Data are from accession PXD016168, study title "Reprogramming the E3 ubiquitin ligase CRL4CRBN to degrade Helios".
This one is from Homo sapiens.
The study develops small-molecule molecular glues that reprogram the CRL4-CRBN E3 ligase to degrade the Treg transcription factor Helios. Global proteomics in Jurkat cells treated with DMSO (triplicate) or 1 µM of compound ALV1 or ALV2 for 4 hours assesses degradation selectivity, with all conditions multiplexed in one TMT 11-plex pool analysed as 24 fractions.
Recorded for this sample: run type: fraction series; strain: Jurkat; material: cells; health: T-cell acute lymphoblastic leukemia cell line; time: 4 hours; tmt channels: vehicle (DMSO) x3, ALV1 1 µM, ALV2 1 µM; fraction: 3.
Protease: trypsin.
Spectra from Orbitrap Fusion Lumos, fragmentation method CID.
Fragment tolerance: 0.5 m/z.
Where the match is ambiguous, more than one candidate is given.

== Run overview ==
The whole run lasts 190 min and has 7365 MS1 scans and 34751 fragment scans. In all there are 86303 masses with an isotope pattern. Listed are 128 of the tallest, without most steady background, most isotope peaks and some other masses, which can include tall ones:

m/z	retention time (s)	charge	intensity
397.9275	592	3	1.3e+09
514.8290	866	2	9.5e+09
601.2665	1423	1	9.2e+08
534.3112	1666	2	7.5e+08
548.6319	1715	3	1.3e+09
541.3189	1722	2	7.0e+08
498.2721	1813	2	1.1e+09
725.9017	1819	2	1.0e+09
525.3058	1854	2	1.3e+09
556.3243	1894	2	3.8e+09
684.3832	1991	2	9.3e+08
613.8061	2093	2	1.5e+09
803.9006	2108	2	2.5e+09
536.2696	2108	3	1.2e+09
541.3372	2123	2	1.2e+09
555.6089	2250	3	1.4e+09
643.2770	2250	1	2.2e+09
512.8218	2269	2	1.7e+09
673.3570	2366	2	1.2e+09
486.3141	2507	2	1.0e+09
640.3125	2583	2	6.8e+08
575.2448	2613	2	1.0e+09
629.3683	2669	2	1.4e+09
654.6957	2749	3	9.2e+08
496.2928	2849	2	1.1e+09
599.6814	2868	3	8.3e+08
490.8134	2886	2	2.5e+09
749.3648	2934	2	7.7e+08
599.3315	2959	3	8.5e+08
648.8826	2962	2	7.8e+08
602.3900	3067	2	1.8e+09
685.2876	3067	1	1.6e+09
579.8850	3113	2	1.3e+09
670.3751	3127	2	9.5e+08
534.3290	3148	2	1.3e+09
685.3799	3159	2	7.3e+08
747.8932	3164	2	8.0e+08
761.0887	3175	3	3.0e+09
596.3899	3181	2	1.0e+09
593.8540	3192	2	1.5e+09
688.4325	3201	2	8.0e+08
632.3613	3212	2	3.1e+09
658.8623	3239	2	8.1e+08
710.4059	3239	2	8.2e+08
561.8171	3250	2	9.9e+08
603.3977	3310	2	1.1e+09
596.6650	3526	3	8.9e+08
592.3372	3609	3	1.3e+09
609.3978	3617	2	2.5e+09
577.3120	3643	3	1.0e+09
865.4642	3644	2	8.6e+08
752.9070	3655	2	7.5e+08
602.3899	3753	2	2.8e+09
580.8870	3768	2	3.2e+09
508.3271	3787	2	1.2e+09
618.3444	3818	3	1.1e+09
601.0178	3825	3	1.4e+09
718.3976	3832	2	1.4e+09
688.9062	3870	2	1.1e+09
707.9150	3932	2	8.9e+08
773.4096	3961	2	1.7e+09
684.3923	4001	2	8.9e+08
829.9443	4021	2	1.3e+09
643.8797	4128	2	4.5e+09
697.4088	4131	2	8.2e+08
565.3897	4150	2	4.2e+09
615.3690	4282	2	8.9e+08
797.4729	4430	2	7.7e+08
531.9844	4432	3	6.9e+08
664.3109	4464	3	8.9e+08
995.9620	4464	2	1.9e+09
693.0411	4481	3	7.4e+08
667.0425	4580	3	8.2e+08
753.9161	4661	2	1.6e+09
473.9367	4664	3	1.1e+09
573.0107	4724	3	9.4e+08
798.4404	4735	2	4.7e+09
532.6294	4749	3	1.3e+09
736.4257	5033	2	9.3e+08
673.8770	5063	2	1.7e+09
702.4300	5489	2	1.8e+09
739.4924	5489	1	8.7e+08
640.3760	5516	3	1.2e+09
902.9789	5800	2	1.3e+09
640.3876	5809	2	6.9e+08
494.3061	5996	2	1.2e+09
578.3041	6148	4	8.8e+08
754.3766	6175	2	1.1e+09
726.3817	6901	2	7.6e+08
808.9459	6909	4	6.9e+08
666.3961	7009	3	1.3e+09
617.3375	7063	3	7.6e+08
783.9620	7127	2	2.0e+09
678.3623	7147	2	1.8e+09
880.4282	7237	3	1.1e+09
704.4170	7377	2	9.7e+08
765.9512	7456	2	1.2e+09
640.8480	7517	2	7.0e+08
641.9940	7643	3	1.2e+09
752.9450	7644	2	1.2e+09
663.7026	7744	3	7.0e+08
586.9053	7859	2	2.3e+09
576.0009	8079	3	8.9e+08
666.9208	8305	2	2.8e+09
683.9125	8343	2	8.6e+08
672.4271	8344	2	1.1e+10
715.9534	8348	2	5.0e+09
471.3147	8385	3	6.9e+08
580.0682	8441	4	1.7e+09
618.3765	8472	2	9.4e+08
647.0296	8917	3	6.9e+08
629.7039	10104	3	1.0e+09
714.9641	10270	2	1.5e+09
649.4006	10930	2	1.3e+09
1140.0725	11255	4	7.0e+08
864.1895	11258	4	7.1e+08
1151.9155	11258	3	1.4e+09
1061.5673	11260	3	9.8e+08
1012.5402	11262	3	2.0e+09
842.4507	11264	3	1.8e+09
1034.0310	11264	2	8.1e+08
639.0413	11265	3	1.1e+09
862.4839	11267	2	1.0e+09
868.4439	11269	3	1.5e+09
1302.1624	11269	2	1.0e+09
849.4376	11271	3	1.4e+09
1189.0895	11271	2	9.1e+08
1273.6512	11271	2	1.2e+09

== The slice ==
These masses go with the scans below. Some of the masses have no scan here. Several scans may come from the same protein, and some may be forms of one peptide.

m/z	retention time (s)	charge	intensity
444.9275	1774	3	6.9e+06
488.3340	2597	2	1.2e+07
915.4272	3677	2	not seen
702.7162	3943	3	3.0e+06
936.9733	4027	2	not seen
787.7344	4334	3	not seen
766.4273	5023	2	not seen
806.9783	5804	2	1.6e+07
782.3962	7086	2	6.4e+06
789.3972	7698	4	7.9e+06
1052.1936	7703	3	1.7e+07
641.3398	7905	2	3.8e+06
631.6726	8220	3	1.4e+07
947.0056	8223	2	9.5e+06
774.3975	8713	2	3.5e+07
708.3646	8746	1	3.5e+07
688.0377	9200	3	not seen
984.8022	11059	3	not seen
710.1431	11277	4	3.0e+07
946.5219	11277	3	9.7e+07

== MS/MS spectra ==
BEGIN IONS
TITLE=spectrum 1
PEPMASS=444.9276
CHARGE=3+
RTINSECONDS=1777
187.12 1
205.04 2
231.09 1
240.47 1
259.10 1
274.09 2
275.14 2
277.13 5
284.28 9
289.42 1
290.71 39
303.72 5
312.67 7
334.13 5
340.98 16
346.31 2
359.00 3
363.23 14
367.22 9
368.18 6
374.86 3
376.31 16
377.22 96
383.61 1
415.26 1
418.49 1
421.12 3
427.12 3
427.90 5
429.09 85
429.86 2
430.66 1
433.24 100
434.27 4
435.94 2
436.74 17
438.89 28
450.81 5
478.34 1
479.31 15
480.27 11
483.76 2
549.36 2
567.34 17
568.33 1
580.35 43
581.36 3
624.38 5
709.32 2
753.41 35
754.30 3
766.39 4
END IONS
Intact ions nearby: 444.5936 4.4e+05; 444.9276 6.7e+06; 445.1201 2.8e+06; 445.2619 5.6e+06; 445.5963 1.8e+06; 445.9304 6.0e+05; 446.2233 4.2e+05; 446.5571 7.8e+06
Peptide: [+229.1629]-HLSGEFGK[+229.1629] (99%)
Protein: Uracil-DNA glycosylase (UNG, P13051)
Annotated peaks:
b3++	284.28
y3++	290.71
b4-H2O++	303.72
b4++	312.67
b1	367.22
y1	376.31
b5++	377.22
y2	433.24
y2 13C	434.27
precursor-H2O+++	438.89
b6++	450.81
b7++	479.31
y7++	483.76
b3-H2O	549.36
b3	567.34
b3 13C	568.33
y3	580.35
y3 13C	581.36
b4	624.38
y4	709.32
b5	753.41
b5 13C	754.30
y5	766.39

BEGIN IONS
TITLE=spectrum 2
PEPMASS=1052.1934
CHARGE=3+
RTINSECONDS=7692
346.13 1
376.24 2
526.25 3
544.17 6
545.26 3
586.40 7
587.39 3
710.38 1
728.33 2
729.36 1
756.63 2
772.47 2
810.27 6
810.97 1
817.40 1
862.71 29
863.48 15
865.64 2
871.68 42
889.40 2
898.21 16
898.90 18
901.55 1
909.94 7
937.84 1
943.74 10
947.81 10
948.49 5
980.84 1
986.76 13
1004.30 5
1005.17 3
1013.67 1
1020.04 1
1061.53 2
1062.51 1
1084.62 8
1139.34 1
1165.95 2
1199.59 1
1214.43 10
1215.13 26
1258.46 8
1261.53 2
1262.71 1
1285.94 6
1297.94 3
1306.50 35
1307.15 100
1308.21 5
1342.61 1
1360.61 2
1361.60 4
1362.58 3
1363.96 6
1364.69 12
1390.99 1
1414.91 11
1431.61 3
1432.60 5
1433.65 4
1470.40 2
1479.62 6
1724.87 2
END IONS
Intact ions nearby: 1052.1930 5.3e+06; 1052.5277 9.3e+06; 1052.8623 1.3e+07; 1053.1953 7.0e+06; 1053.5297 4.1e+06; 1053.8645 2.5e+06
Peptide: VVETDPSPYC[+57.0215]IVAPDTVIHC[+57.0215]EGEPIK[+229.1629] (99%)
Protein: Transitional endoplasmic reticulum ATPase (VCP, P55072)
Annotated peaks:
b5-H2O	526.25
b5	544.17
b5 13C	545.26
y3	586.40
y3 13C	587.39
y5	772.47
y13++	862.71
y14++	898.21
y15++	947.81
y16++	1004.30
y19++	1214.43
y21++	1306.50
b12	1360.61
y22++	1363.96
b13	1431.61

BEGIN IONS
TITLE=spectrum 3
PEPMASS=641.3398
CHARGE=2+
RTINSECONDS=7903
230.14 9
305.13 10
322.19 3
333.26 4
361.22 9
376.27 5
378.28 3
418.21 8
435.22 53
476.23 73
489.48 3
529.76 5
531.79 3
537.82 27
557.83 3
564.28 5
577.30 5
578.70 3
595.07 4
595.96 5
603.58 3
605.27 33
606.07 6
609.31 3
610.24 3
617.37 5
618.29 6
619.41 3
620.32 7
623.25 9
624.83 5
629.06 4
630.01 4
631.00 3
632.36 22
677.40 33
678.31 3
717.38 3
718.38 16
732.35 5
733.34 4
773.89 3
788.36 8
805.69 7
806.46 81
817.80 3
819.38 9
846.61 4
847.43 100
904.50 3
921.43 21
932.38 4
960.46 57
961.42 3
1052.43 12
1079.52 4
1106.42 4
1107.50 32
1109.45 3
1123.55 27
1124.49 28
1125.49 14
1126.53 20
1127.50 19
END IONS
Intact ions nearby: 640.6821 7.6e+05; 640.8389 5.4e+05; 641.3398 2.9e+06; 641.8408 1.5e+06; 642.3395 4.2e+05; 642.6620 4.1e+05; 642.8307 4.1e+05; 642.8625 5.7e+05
Peptide: [+229.1629]-MDELQ[+0.9840]LFR (99%)
Protein: Transitional endoplasmic reticulum ATPase (VCP, P55072)
Annotated peaks:
y2-NH3	305.13
y2	322.19
a1	333.26
b1	361.22
y3-NH3	418.21
y3	435.22
b2	476.23
y4	564.28
a3	577.30
b3	605.27
b3 13C	606.07
precursor-H2O++	632.36
y5	677.40
y5 13C	678.31
b4	718.38
y6-H2O	788.36
y6	806.46
a5	819.38
b5	847.43
y7-NH3	904.50
y7	921.43
b6	960.46
b6 13C	961.42
a7	1079.52
b7	1107.50

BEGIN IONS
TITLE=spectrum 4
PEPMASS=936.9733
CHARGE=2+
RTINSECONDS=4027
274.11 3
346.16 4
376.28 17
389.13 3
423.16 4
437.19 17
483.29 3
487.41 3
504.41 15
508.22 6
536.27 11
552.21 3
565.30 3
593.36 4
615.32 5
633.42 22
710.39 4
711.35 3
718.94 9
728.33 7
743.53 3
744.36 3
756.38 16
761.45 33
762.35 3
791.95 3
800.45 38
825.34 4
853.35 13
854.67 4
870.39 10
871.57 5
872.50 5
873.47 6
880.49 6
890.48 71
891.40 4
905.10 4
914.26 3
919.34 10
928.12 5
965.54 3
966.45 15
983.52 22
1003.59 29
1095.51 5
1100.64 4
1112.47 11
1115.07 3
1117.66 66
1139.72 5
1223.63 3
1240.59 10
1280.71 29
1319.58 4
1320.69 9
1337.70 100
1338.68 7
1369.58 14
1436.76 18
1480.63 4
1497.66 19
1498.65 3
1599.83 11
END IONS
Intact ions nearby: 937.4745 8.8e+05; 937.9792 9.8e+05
Peptide: LC[+57.0215]YVGYNIEQEQK[+229.1629] (99%)
Protein: Actin-related protein 2 (ACTR2, P61160)
Annotated peaks:
b2	274.11
y1	376.28
b3	437.19
y2-NH3	487.41
y2	504.41
a4	508.22
b4	536.27
a5	565.30
b5	593.36
y3-H2O	615.32
y3	633.42
y10++	718.94
a6	728.33
y4-H2O	743.53
b6	756.38
y4	761.45
y4 13C	762.35
y11++	800.45
b7-NH3	853.35
b7	870.39
b7 13C	871.57
y5-NH3	873.47
y12++	880.49
y5	890.48
y5 13C	891.40
precursor-H2O++	928.12
b8-H2O	965.54
b8-NH3	966.45
b8	983.52
y6	1003.59
b9-NH3	1095.51
y7-NH3	1100.64
b9	1112.47
y7	1117.66
b10-NH3	1223.63
b10	1240.59
y8	1280.71
y9-NH3	1320.69
y9	1337.70
y9 13C	1338.68
b11	1369.58
y10	1436.76
b12-NH3	1480.63
b12	1497.66
b12 13C	1498.65
y11	1599.83

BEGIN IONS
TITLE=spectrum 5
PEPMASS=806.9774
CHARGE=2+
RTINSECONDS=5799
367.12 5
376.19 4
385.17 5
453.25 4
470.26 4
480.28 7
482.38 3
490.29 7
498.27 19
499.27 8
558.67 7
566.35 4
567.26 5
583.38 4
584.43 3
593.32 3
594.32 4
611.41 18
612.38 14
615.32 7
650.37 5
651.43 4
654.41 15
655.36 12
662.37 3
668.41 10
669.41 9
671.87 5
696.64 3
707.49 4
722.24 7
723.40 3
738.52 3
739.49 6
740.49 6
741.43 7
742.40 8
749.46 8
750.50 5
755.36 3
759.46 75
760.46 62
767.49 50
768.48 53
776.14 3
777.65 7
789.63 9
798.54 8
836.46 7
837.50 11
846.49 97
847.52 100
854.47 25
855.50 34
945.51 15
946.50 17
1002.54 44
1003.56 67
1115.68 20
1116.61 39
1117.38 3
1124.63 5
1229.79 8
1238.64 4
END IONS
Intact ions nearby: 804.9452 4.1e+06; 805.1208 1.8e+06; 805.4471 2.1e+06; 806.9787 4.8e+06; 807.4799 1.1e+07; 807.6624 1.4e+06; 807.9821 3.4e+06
Peptide: EAALILGVSPTANK[+229.1629] (99%)
Protein: Mitochondrial import inner membrane translocase subunit TIM14 (DNAJC19, Q96DA6)
Annotated peaks:
b4-H2O	367.12
y1	376.19
b4	385.17
a5	470.26
b5-H2O	480.28
y2	490.29
b5	498.27
b5 13C	499.27
a6	583.38
b6-H2O	593.32
b6	611.41
b7-H2O	650.37
y4	662.37
b7	668.41
a8	739.49
y5-H2O	741.43
b8-H2O	749.46
y5	759.46
b8	767.49
b9-H2O	836.46
b9-NH3	837.50
y6	846.49
b9	854.47
y7	945.51
y8	1002.54
y9	1115.68

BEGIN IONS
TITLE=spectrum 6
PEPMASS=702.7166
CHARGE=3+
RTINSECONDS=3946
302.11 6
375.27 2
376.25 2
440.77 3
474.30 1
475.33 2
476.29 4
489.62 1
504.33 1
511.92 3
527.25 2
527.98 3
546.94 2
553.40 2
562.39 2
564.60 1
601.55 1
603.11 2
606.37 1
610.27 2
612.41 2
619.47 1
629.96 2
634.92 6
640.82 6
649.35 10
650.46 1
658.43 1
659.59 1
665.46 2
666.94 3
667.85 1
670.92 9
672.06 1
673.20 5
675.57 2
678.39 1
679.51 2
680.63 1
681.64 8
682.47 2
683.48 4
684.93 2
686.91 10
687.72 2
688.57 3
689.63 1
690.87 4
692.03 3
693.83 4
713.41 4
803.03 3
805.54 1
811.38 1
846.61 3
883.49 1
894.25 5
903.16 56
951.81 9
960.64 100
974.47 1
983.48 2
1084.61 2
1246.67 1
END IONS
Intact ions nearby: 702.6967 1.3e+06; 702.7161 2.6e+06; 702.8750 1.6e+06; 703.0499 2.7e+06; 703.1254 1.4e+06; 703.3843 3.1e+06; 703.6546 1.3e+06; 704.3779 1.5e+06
Peptide: [+229.1629]-AHVIVMAATNRPNSIDPA (99%)
Protein: Transitional endoplasmic reticulum ATPase (VCP, P55072)
Annotated peaks:
y3	302.11
b5++	375.27
b6++	440.77
b7++	476.29
b8++	511.92
b9-H2O++	553.40
b9++	562.39
b11-H2O++	688.57
y7	713.41
b13++	803.03
b14++	846.61
b15++	903.16
b7 or b16-H2O++	951.81
b16++	960.64

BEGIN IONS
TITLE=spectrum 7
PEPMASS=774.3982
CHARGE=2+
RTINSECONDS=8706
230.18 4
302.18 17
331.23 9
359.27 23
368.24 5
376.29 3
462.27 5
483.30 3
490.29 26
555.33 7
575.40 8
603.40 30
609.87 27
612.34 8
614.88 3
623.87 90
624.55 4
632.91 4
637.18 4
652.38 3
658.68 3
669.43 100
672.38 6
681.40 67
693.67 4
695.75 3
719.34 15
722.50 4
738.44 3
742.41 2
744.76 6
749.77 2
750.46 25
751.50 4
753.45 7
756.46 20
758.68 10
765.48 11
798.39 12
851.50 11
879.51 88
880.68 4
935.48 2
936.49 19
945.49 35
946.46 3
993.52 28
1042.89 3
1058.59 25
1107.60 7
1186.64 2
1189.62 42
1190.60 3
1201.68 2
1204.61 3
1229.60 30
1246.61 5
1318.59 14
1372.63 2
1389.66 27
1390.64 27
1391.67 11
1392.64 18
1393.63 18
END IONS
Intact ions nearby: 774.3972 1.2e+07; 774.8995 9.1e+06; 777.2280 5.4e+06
Peptide: [+229.1629]-EMLFEGGPRPW (99%)
Protein: Nuclear pore membrane glycoprotein 210 (NUP210, Q8TEM1)
Annotated peaks:
y2	302.18
a1	331.23
b1	359.27
a2	462.27
b2	490.29
y4	555.33
a3	575.40
b3	603.40
y5	612.34
b9++	623.87
y6-NH3	652.38
y6	669.43
b10++	672.38
a4	722.50
b4	750.46
b4 13C	751.50
precursor-H2O++	765.48
y7	798.39
a5	851.50
b5	879.51
b5 13C	880.68
b6	936.49
y8	945.49
y8 13C	946.46
b7	993.52
y9	1058.59
y10	1189.62
y10 13C	1190.60
b9-NH3	1229.60
b9	1246.61

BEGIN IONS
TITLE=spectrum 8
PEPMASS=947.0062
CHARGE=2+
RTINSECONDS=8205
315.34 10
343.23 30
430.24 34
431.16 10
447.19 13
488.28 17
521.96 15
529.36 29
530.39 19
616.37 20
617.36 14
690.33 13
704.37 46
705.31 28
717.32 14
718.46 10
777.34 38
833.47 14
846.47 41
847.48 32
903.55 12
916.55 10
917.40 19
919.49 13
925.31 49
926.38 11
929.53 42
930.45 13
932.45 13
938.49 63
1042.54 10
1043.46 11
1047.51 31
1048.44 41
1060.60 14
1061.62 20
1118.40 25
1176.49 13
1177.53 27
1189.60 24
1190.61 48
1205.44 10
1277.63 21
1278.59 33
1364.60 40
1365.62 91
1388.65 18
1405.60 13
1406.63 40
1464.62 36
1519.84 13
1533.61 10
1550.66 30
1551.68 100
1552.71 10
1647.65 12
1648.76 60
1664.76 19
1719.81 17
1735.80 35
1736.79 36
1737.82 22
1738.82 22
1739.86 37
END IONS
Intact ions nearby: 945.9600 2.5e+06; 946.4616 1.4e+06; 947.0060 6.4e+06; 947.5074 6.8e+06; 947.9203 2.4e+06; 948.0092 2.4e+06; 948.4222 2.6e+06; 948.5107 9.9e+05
Peptide: [+229.1629]-LSVSTETLESELEAR (99%)
Protein: Leucine-rich repeat-containing protein 58 (LRRC58, Q96CX6)
Annotated peaks:
a1	315.34
b1	343.23
b2	430.24
b2 13C	431.16
y4	488.28
b3	529.36
b4	616.37
y6	704.37
b5	717.32
y7	833.47
b6	846.47
a7	919.49
b7-H2O	929.53
b7-H2O 13C	930.45
b8-H2O	1042.54
y9	1047.51
b8	1060.60
y10	1176.49
b9	1189.60
y11	1277.63
y12	1364.60
b11	1405.60
y14-NH3	1533.61
y14	1550.66

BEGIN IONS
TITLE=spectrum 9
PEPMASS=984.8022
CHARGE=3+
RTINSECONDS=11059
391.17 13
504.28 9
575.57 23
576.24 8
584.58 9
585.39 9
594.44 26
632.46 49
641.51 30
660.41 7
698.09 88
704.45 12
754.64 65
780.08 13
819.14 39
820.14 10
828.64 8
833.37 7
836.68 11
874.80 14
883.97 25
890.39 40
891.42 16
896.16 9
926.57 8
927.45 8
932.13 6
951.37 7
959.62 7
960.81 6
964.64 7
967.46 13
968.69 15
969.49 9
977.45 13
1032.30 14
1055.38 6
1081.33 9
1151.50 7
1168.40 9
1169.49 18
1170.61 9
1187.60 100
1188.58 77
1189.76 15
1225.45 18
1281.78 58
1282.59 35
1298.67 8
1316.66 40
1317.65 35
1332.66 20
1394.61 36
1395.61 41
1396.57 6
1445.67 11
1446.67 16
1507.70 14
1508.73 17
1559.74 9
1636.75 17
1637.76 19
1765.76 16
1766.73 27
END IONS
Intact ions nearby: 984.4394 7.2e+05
Peptide: [+229.1629]-DWEC[+57.0215]M[+15.9949]NSLLLEEPLSGEEALTDR (99%)
Protein: Cohesin subunit SA-2 (STAG2, Q8N3U4)
Annotated peaks:
y3	391.17
y4	504.28
y11++	594.44
a3	632.46
b8++	641.51
b3	660.41
y6	704.45
y14++	780.08
b11++	819.14
y7	833.37
y15++	836.68
y8	890.39
y8 13C	891.42
y17-H2O++	927.45
b13++	932.13
b5	967.46
y9	977.45
b15++	1032.30
b6	1081.33
b7-NH3	1151.50
b7	1168.40
y11	1187.60
y11 13C	1188.58
b19++	1225.45
b20++	1281.78
y12-H2O	1298.67
y12	1316.66
y12 13C	1317.65
b9	1394.61
y13	1445.67
b10	1507.70
b11	1636.75
b11 13C	1637.76
b12	1765.76

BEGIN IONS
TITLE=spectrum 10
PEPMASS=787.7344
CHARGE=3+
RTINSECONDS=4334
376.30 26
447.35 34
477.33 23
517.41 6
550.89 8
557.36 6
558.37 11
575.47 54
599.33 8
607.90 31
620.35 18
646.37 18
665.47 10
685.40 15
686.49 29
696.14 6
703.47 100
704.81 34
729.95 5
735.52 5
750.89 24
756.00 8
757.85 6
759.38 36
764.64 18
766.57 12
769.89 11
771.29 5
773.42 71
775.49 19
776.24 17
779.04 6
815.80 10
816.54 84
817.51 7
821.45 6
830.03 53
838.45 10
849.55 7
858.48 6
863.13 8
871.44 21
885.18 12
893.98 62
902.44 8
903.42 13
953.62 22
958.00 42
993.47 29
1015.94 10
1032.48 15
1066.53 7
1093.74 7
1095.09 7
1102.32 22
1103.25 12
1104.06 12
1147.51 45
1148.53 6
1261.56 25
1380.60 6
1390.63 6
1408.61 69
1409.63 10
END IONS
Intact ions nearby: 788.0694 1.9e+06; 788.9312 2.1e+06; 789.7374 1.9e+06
Peptide: [+229.1629]-TWEEQEDNFHLQQAK[+229.1629] (99%)
Protein: Splicing factor Cactin (CACTIN, Q8WUQ7)
Annotated peaks:
y1	376.30
y2	447.35
y6++	477.33
b2	517.41
y7++	550.89
y3-H2O	557.36
y3-NH3	558.37
y3	575.47
y8++	607.90
b3	646.37
y9++	665.47
y4-H2O	685.40
y4-NH3	686.49
y4	703.47
b9++	704.81
y10++	729.95
b10++	773.42
b4	775.49
y5	816.54
y5 13C	817.51
b11++	830.03
y12-H2O++	849.55
y12++	858.48
b12-H2O++	885.18
b12++	893.98
b5	903.42
y6	953.62
b13++	958.00
b14++	993.47
y14++	1015.94
b6	1032.48
b7	1147.51
b7 13C	1148.53
b8	1261.56
b9-H2O	1390.63
b9	1408.61
b9 13C	1409.63

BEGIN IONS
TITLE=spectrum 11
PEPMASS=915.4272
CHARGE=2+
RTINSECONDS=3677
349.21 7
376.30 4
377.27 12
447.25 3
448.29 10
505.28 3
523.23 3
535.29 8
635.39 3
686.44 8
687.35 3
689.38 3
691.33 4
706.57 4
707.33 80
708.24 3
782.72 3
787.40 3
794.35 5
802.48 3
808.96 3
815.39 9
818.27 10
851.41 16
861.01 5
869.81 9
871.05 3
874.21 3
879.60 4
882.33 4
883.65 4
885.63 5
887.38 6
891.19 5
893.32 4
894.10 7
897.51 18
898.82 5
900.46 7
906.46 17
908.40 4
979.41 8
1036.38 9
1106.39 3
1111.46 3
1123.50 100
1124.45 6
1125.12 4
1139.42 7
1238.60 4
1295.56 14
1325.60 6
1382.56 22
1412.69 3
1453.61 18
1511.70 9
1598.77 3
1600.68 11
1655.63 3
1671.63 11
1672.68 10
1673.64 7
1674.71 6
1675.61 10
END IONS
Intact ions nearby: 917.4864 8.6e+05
Peptide: [+229.1629]-FASGDSGAGC[+57.0215]WSVSGR (99%)
Protein: Tripeptidyl-peptidase 1 (TPP1, O14773)
Annotated peaks:
a1	349.21
b1	377.27
b2	448.29
y5	505.28
b3	535.29
b5-H2O	689.38
y6	691.33
b5	707.33
b5 13C	708.24
b6	794.35
y7 or b7	851.41
precursor-H2O++	906.46
y8	908.40
y10	1036.38
y11-NH3	1106.39
a10	1111.46
y11	1123.50
y11 13C	1124.45
b10	1139.42
y12	1238.60
y13	1295.56
b11	1325.60
y14	1382.56
b12	1412.69
y15	1453.61
b13	1511.70
b14	1598.77
b15	1655.63

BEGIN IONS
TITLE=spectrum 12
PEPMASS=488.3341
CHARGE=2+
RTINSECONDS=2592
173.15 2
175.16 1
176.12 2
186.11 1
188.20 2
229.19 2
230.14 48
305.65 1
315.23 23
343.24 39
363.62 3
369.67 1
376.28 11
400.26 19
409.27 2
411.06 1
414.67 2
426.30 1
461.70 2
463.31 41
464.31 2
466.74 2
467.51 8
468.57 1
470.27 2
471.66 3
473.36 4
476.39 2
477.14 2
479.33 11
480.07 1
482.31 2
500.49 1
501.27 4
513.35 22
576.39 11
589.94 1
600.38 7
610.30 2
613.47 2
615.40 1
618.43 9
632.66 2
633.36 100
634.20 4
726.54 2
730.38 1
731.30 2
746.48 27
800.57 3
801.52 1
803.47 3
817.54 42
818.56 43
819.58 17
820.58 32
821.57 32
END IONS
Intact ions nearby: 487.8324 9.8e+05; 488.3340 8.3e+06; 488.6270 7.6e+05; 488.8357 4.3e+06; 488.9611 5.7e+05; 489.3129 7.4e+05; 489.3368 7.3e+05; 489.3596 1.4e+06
Peptide: not identified

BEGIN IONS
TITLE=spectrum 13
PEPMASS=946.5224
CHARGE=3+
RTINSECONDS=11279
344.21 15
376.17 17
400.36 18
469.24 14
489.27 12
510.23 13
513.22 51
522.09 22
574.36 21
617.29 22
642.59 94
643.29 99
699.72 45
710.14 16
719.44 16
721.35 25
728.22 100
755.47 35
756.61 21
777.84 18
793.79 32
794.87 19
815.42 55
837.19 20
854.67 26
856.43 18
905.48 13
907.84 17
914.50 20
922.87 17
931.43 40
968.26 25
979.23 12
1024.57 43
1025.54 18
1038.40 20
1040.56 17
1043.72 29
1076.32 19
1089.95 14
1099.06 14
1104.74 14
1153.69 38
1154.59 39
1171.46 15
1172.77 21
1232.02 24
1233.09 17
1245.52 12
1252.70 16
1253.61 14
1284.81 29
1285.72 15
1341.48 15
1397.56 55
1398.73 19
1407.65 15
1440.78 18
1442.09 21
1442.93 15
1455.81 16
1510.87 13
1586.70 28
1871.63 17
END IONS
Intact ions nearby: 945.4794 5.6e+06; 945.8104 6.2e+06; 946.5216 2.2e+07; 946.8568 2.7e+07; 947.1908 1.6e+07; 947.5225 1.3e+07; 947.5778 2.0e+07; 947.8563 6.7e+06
Peptide: [+229.1629]-EQEAQVEQLLGMVEGLVLEHK[+229.1629] (99%)
Protein: GTPase IMAP family member 1 (GIMAP1, Q8WWP7)
Annotated peaks:
y1	376.17
b2-H2O	469.24
y2	513.22
y3	642.59
b10++	699.72
y11++	721.35
b11++	728.22
y4	755.47
y4 13C	756.61
y12++	777.84
b12++	793.79
b5	815.42
y5	854.67
b14++	907.84
b6	914.50
y7	1024.57
b7	1043.72
y17++	1076.32
b18++	1099.06
y8	1153.69
b8-NH3 or b19-H2O++	1154.59
b8	1171.46
b20++ or y20-NH3++	1232.02
y9	1252.70
y9 13C	1253.61
b9	1284.81
b9 13C	1285.72
b10	1397.56
b10 13C	1398.73
y11	1440.78

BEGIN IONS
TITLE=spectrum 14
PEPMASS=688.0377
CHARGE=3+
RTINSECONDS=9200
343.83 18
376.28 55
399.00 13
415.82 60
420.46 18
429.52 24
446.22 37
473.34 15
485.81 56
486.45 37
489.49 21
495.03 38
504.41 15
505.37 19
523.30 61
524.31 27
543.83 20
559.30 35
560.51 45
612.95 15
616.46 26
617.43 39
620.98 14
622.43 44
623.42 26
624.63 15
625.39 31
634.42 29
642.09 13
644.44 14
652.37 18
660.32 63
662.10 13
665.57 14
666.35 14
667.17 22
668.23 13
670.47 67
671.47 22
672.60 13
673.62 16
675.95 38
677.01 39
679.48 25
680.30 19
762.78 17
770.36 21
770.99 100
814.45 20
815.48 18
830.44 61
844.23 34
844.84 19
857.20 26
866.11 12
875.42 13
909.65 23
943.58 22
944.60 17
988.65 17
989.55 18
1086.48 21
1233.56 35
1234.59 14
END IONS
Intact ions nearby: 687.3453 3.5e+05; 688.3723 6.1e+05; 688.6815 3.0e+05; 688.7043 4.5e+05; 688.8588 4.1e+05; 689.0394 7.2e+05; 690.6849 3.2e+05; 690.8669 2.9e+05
Peptide: [+229.1629]-ATTLASTLMEQYM[+15.9949]K[+229.1629] (99%)
Protein: Ras GTPase-activating protein 1 (RASA1, P20936)
Annotated peaks:
y3++	343.83
y1	376.28
b8-H2O++	485.81
b8++	495.03
y2-H2O	505.37
y2	523.30
y2 13C	524.31
b9++	560.51
b4	616.46
b12++	770.36
y4	814.45
b13++	844.23
b7	875.42
y5	943.58
b8	988.65

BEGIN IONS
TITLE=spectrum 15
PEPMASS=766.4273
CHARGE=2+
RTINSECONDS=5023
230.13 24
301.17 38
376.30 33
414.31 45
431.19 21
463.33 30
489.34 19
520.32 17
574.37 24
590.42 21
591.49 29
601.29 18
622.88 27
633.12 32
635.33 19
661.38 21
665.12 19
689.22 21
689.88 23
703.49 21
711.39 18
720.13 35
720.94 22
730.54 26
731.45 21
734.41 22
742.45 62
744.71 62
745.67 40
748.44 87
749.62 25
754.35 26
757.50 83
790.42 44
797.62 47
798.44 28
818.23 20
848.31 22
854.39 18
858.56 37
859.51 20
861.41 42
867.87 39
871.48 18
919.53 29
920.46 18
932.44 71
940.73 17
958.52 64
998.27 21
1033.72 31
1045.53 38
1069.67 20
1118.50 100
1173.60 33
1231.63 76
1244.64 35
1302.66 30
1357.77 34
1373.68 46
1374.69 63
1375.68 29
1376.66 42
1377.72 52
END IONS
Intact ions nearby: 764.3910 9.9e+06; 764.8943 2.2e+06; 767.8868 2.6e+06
Peptide: [+229.1629]-ALC[+57.0215]SEAALQAIR (99%)
Protein: Transitional endoplasmic reticulum ATPase (VCP, P55072)
Annotated peaks:
b1	301.17
b2	414.31
b3	574.37
b4	661.38
y7	742.45
precursor-H2O++	757.50
b5	790.42
y8-NH3	854.39
b6	861.41
y8	871.48
b7	932.44
y9	958.52
b8	1045.53
y10	1118.50
b9	1173.60
y11	1231.63
b10	1244.64
b11	1357.77

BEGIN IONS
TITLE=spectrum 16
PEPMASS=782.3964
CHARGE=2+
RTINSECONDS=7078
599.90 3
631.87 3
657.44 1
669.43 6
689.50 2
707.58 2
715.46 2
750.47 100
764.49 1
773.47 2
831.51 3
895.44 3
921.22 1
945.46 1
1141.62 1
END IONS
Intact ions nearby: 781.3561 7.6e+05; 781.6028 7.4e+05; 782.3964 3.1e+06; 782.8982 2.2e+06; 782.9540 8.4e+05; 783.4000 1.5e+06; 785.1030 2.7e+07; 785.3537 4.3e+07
Relative to scan 7, this peptide measures about 16.00 Da heavier. The peaks in common include scan 7's y6. Moved by the same mass, divided by the ion's charge: that scan's b5 to 895.44, b9++ to 631.87.
Peptide: [+229.1629]-EM[+15.9949]LFEGGPRPW (75%)
Protein: Nuclear pore membrane glycoprotein 210 (NUP210, Q8TEM1), if the peptide is right
Annotated peaks:
b9++	631.87
y6	669.43
precursor-H2O++	773.47
b5	895.44

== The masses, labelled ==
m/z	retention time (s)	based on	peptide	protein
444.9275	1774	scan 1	[+229.1629]-HLSGEFGK[+229.1629]	UNG
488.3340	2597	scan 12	not assigned	-
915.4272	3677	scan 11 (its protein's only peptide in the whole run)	[+229.1629]-FASGDSGAGC[+57.0215]WSVSGR	TPP1 (rests on one peptide)
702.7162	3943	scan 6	[+229.1629]-AHVIVMAATNRPNSIDPA	VCP
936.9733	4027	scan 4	LC[+57.0215]YVGYNIEQEQK[+229.1629]	ACTR2
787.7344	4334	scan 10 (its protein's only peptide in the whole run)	[+229.1629]-TWEEQEDNFHLQQAK[+229.1629]	CACTIN (rests on one peptide)
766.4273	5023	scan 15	[+229.1629]-ALC[+57.0215]SEAALQAIR	VCP
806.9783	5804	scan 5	EAALILGVSPTANK[+229.1629]	DNAJC19
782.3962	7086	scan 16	[+229.1629]-EM[+15.9949]LFEGGPRPW (uncertain)	NUP210, if the peptide is right
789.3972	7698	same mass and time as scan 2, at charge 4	VVETDPSPYC[+57.0215]IVAPDTVIHC[+57.0215]EGEPIK[+229.1629]	VCP
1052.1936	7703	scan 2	VVETDPSPYC[+57.0215]IVAPDTVIHC[+57.0215]EGEPIK[+229.1629]	VCP
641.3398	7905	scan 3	[+229.1629]-MDELQ[+0.9840]LFR	VCP
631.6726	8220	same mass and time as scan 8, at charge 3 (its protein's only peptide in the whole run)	[+229.1629]-LSVSTETLESELEAR	LRRC58 (rests on one peptide)
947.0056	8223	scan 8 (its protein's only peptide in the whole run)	[+229.1629]-LSVSTETLESELEAR	LRRC58 (rests on one peptide)
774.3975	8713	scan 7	[+229.1629]-EMLFEGGPRPW	NUP210
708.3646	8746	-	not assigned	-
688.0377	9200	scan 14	[+229.1629]-ATTLASTLMEQYM[+15.9949]K[+229.1629]	RASA1
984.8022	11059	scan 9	[+229.1629]-DWEC[+57.0215]M[+15.9949]NSLLLEEPLSGEEALTDR	STAG2
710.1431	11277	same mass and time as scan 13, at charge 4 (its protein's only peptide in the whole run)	[+229.1629]-EQEAQVEQLLGMVEGLVLEHK[+229.1629]	GIMAP1 (rests on one peptide)
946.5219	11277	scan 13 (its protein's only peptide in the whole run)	[+229.1629]-EQEAQVEQLLGMVEGLVLEHK[+229.1629]	GIMAP1 (rests on one peptide)

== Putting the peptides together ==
- Scans 2, 3, 6 and 15: 4 peptides of Transitional endoplasmic reticulum ATPase (VCP, P55072). These scans cover residues 46-53, 165-190, 339-356 and 413-424 of its 806 residues.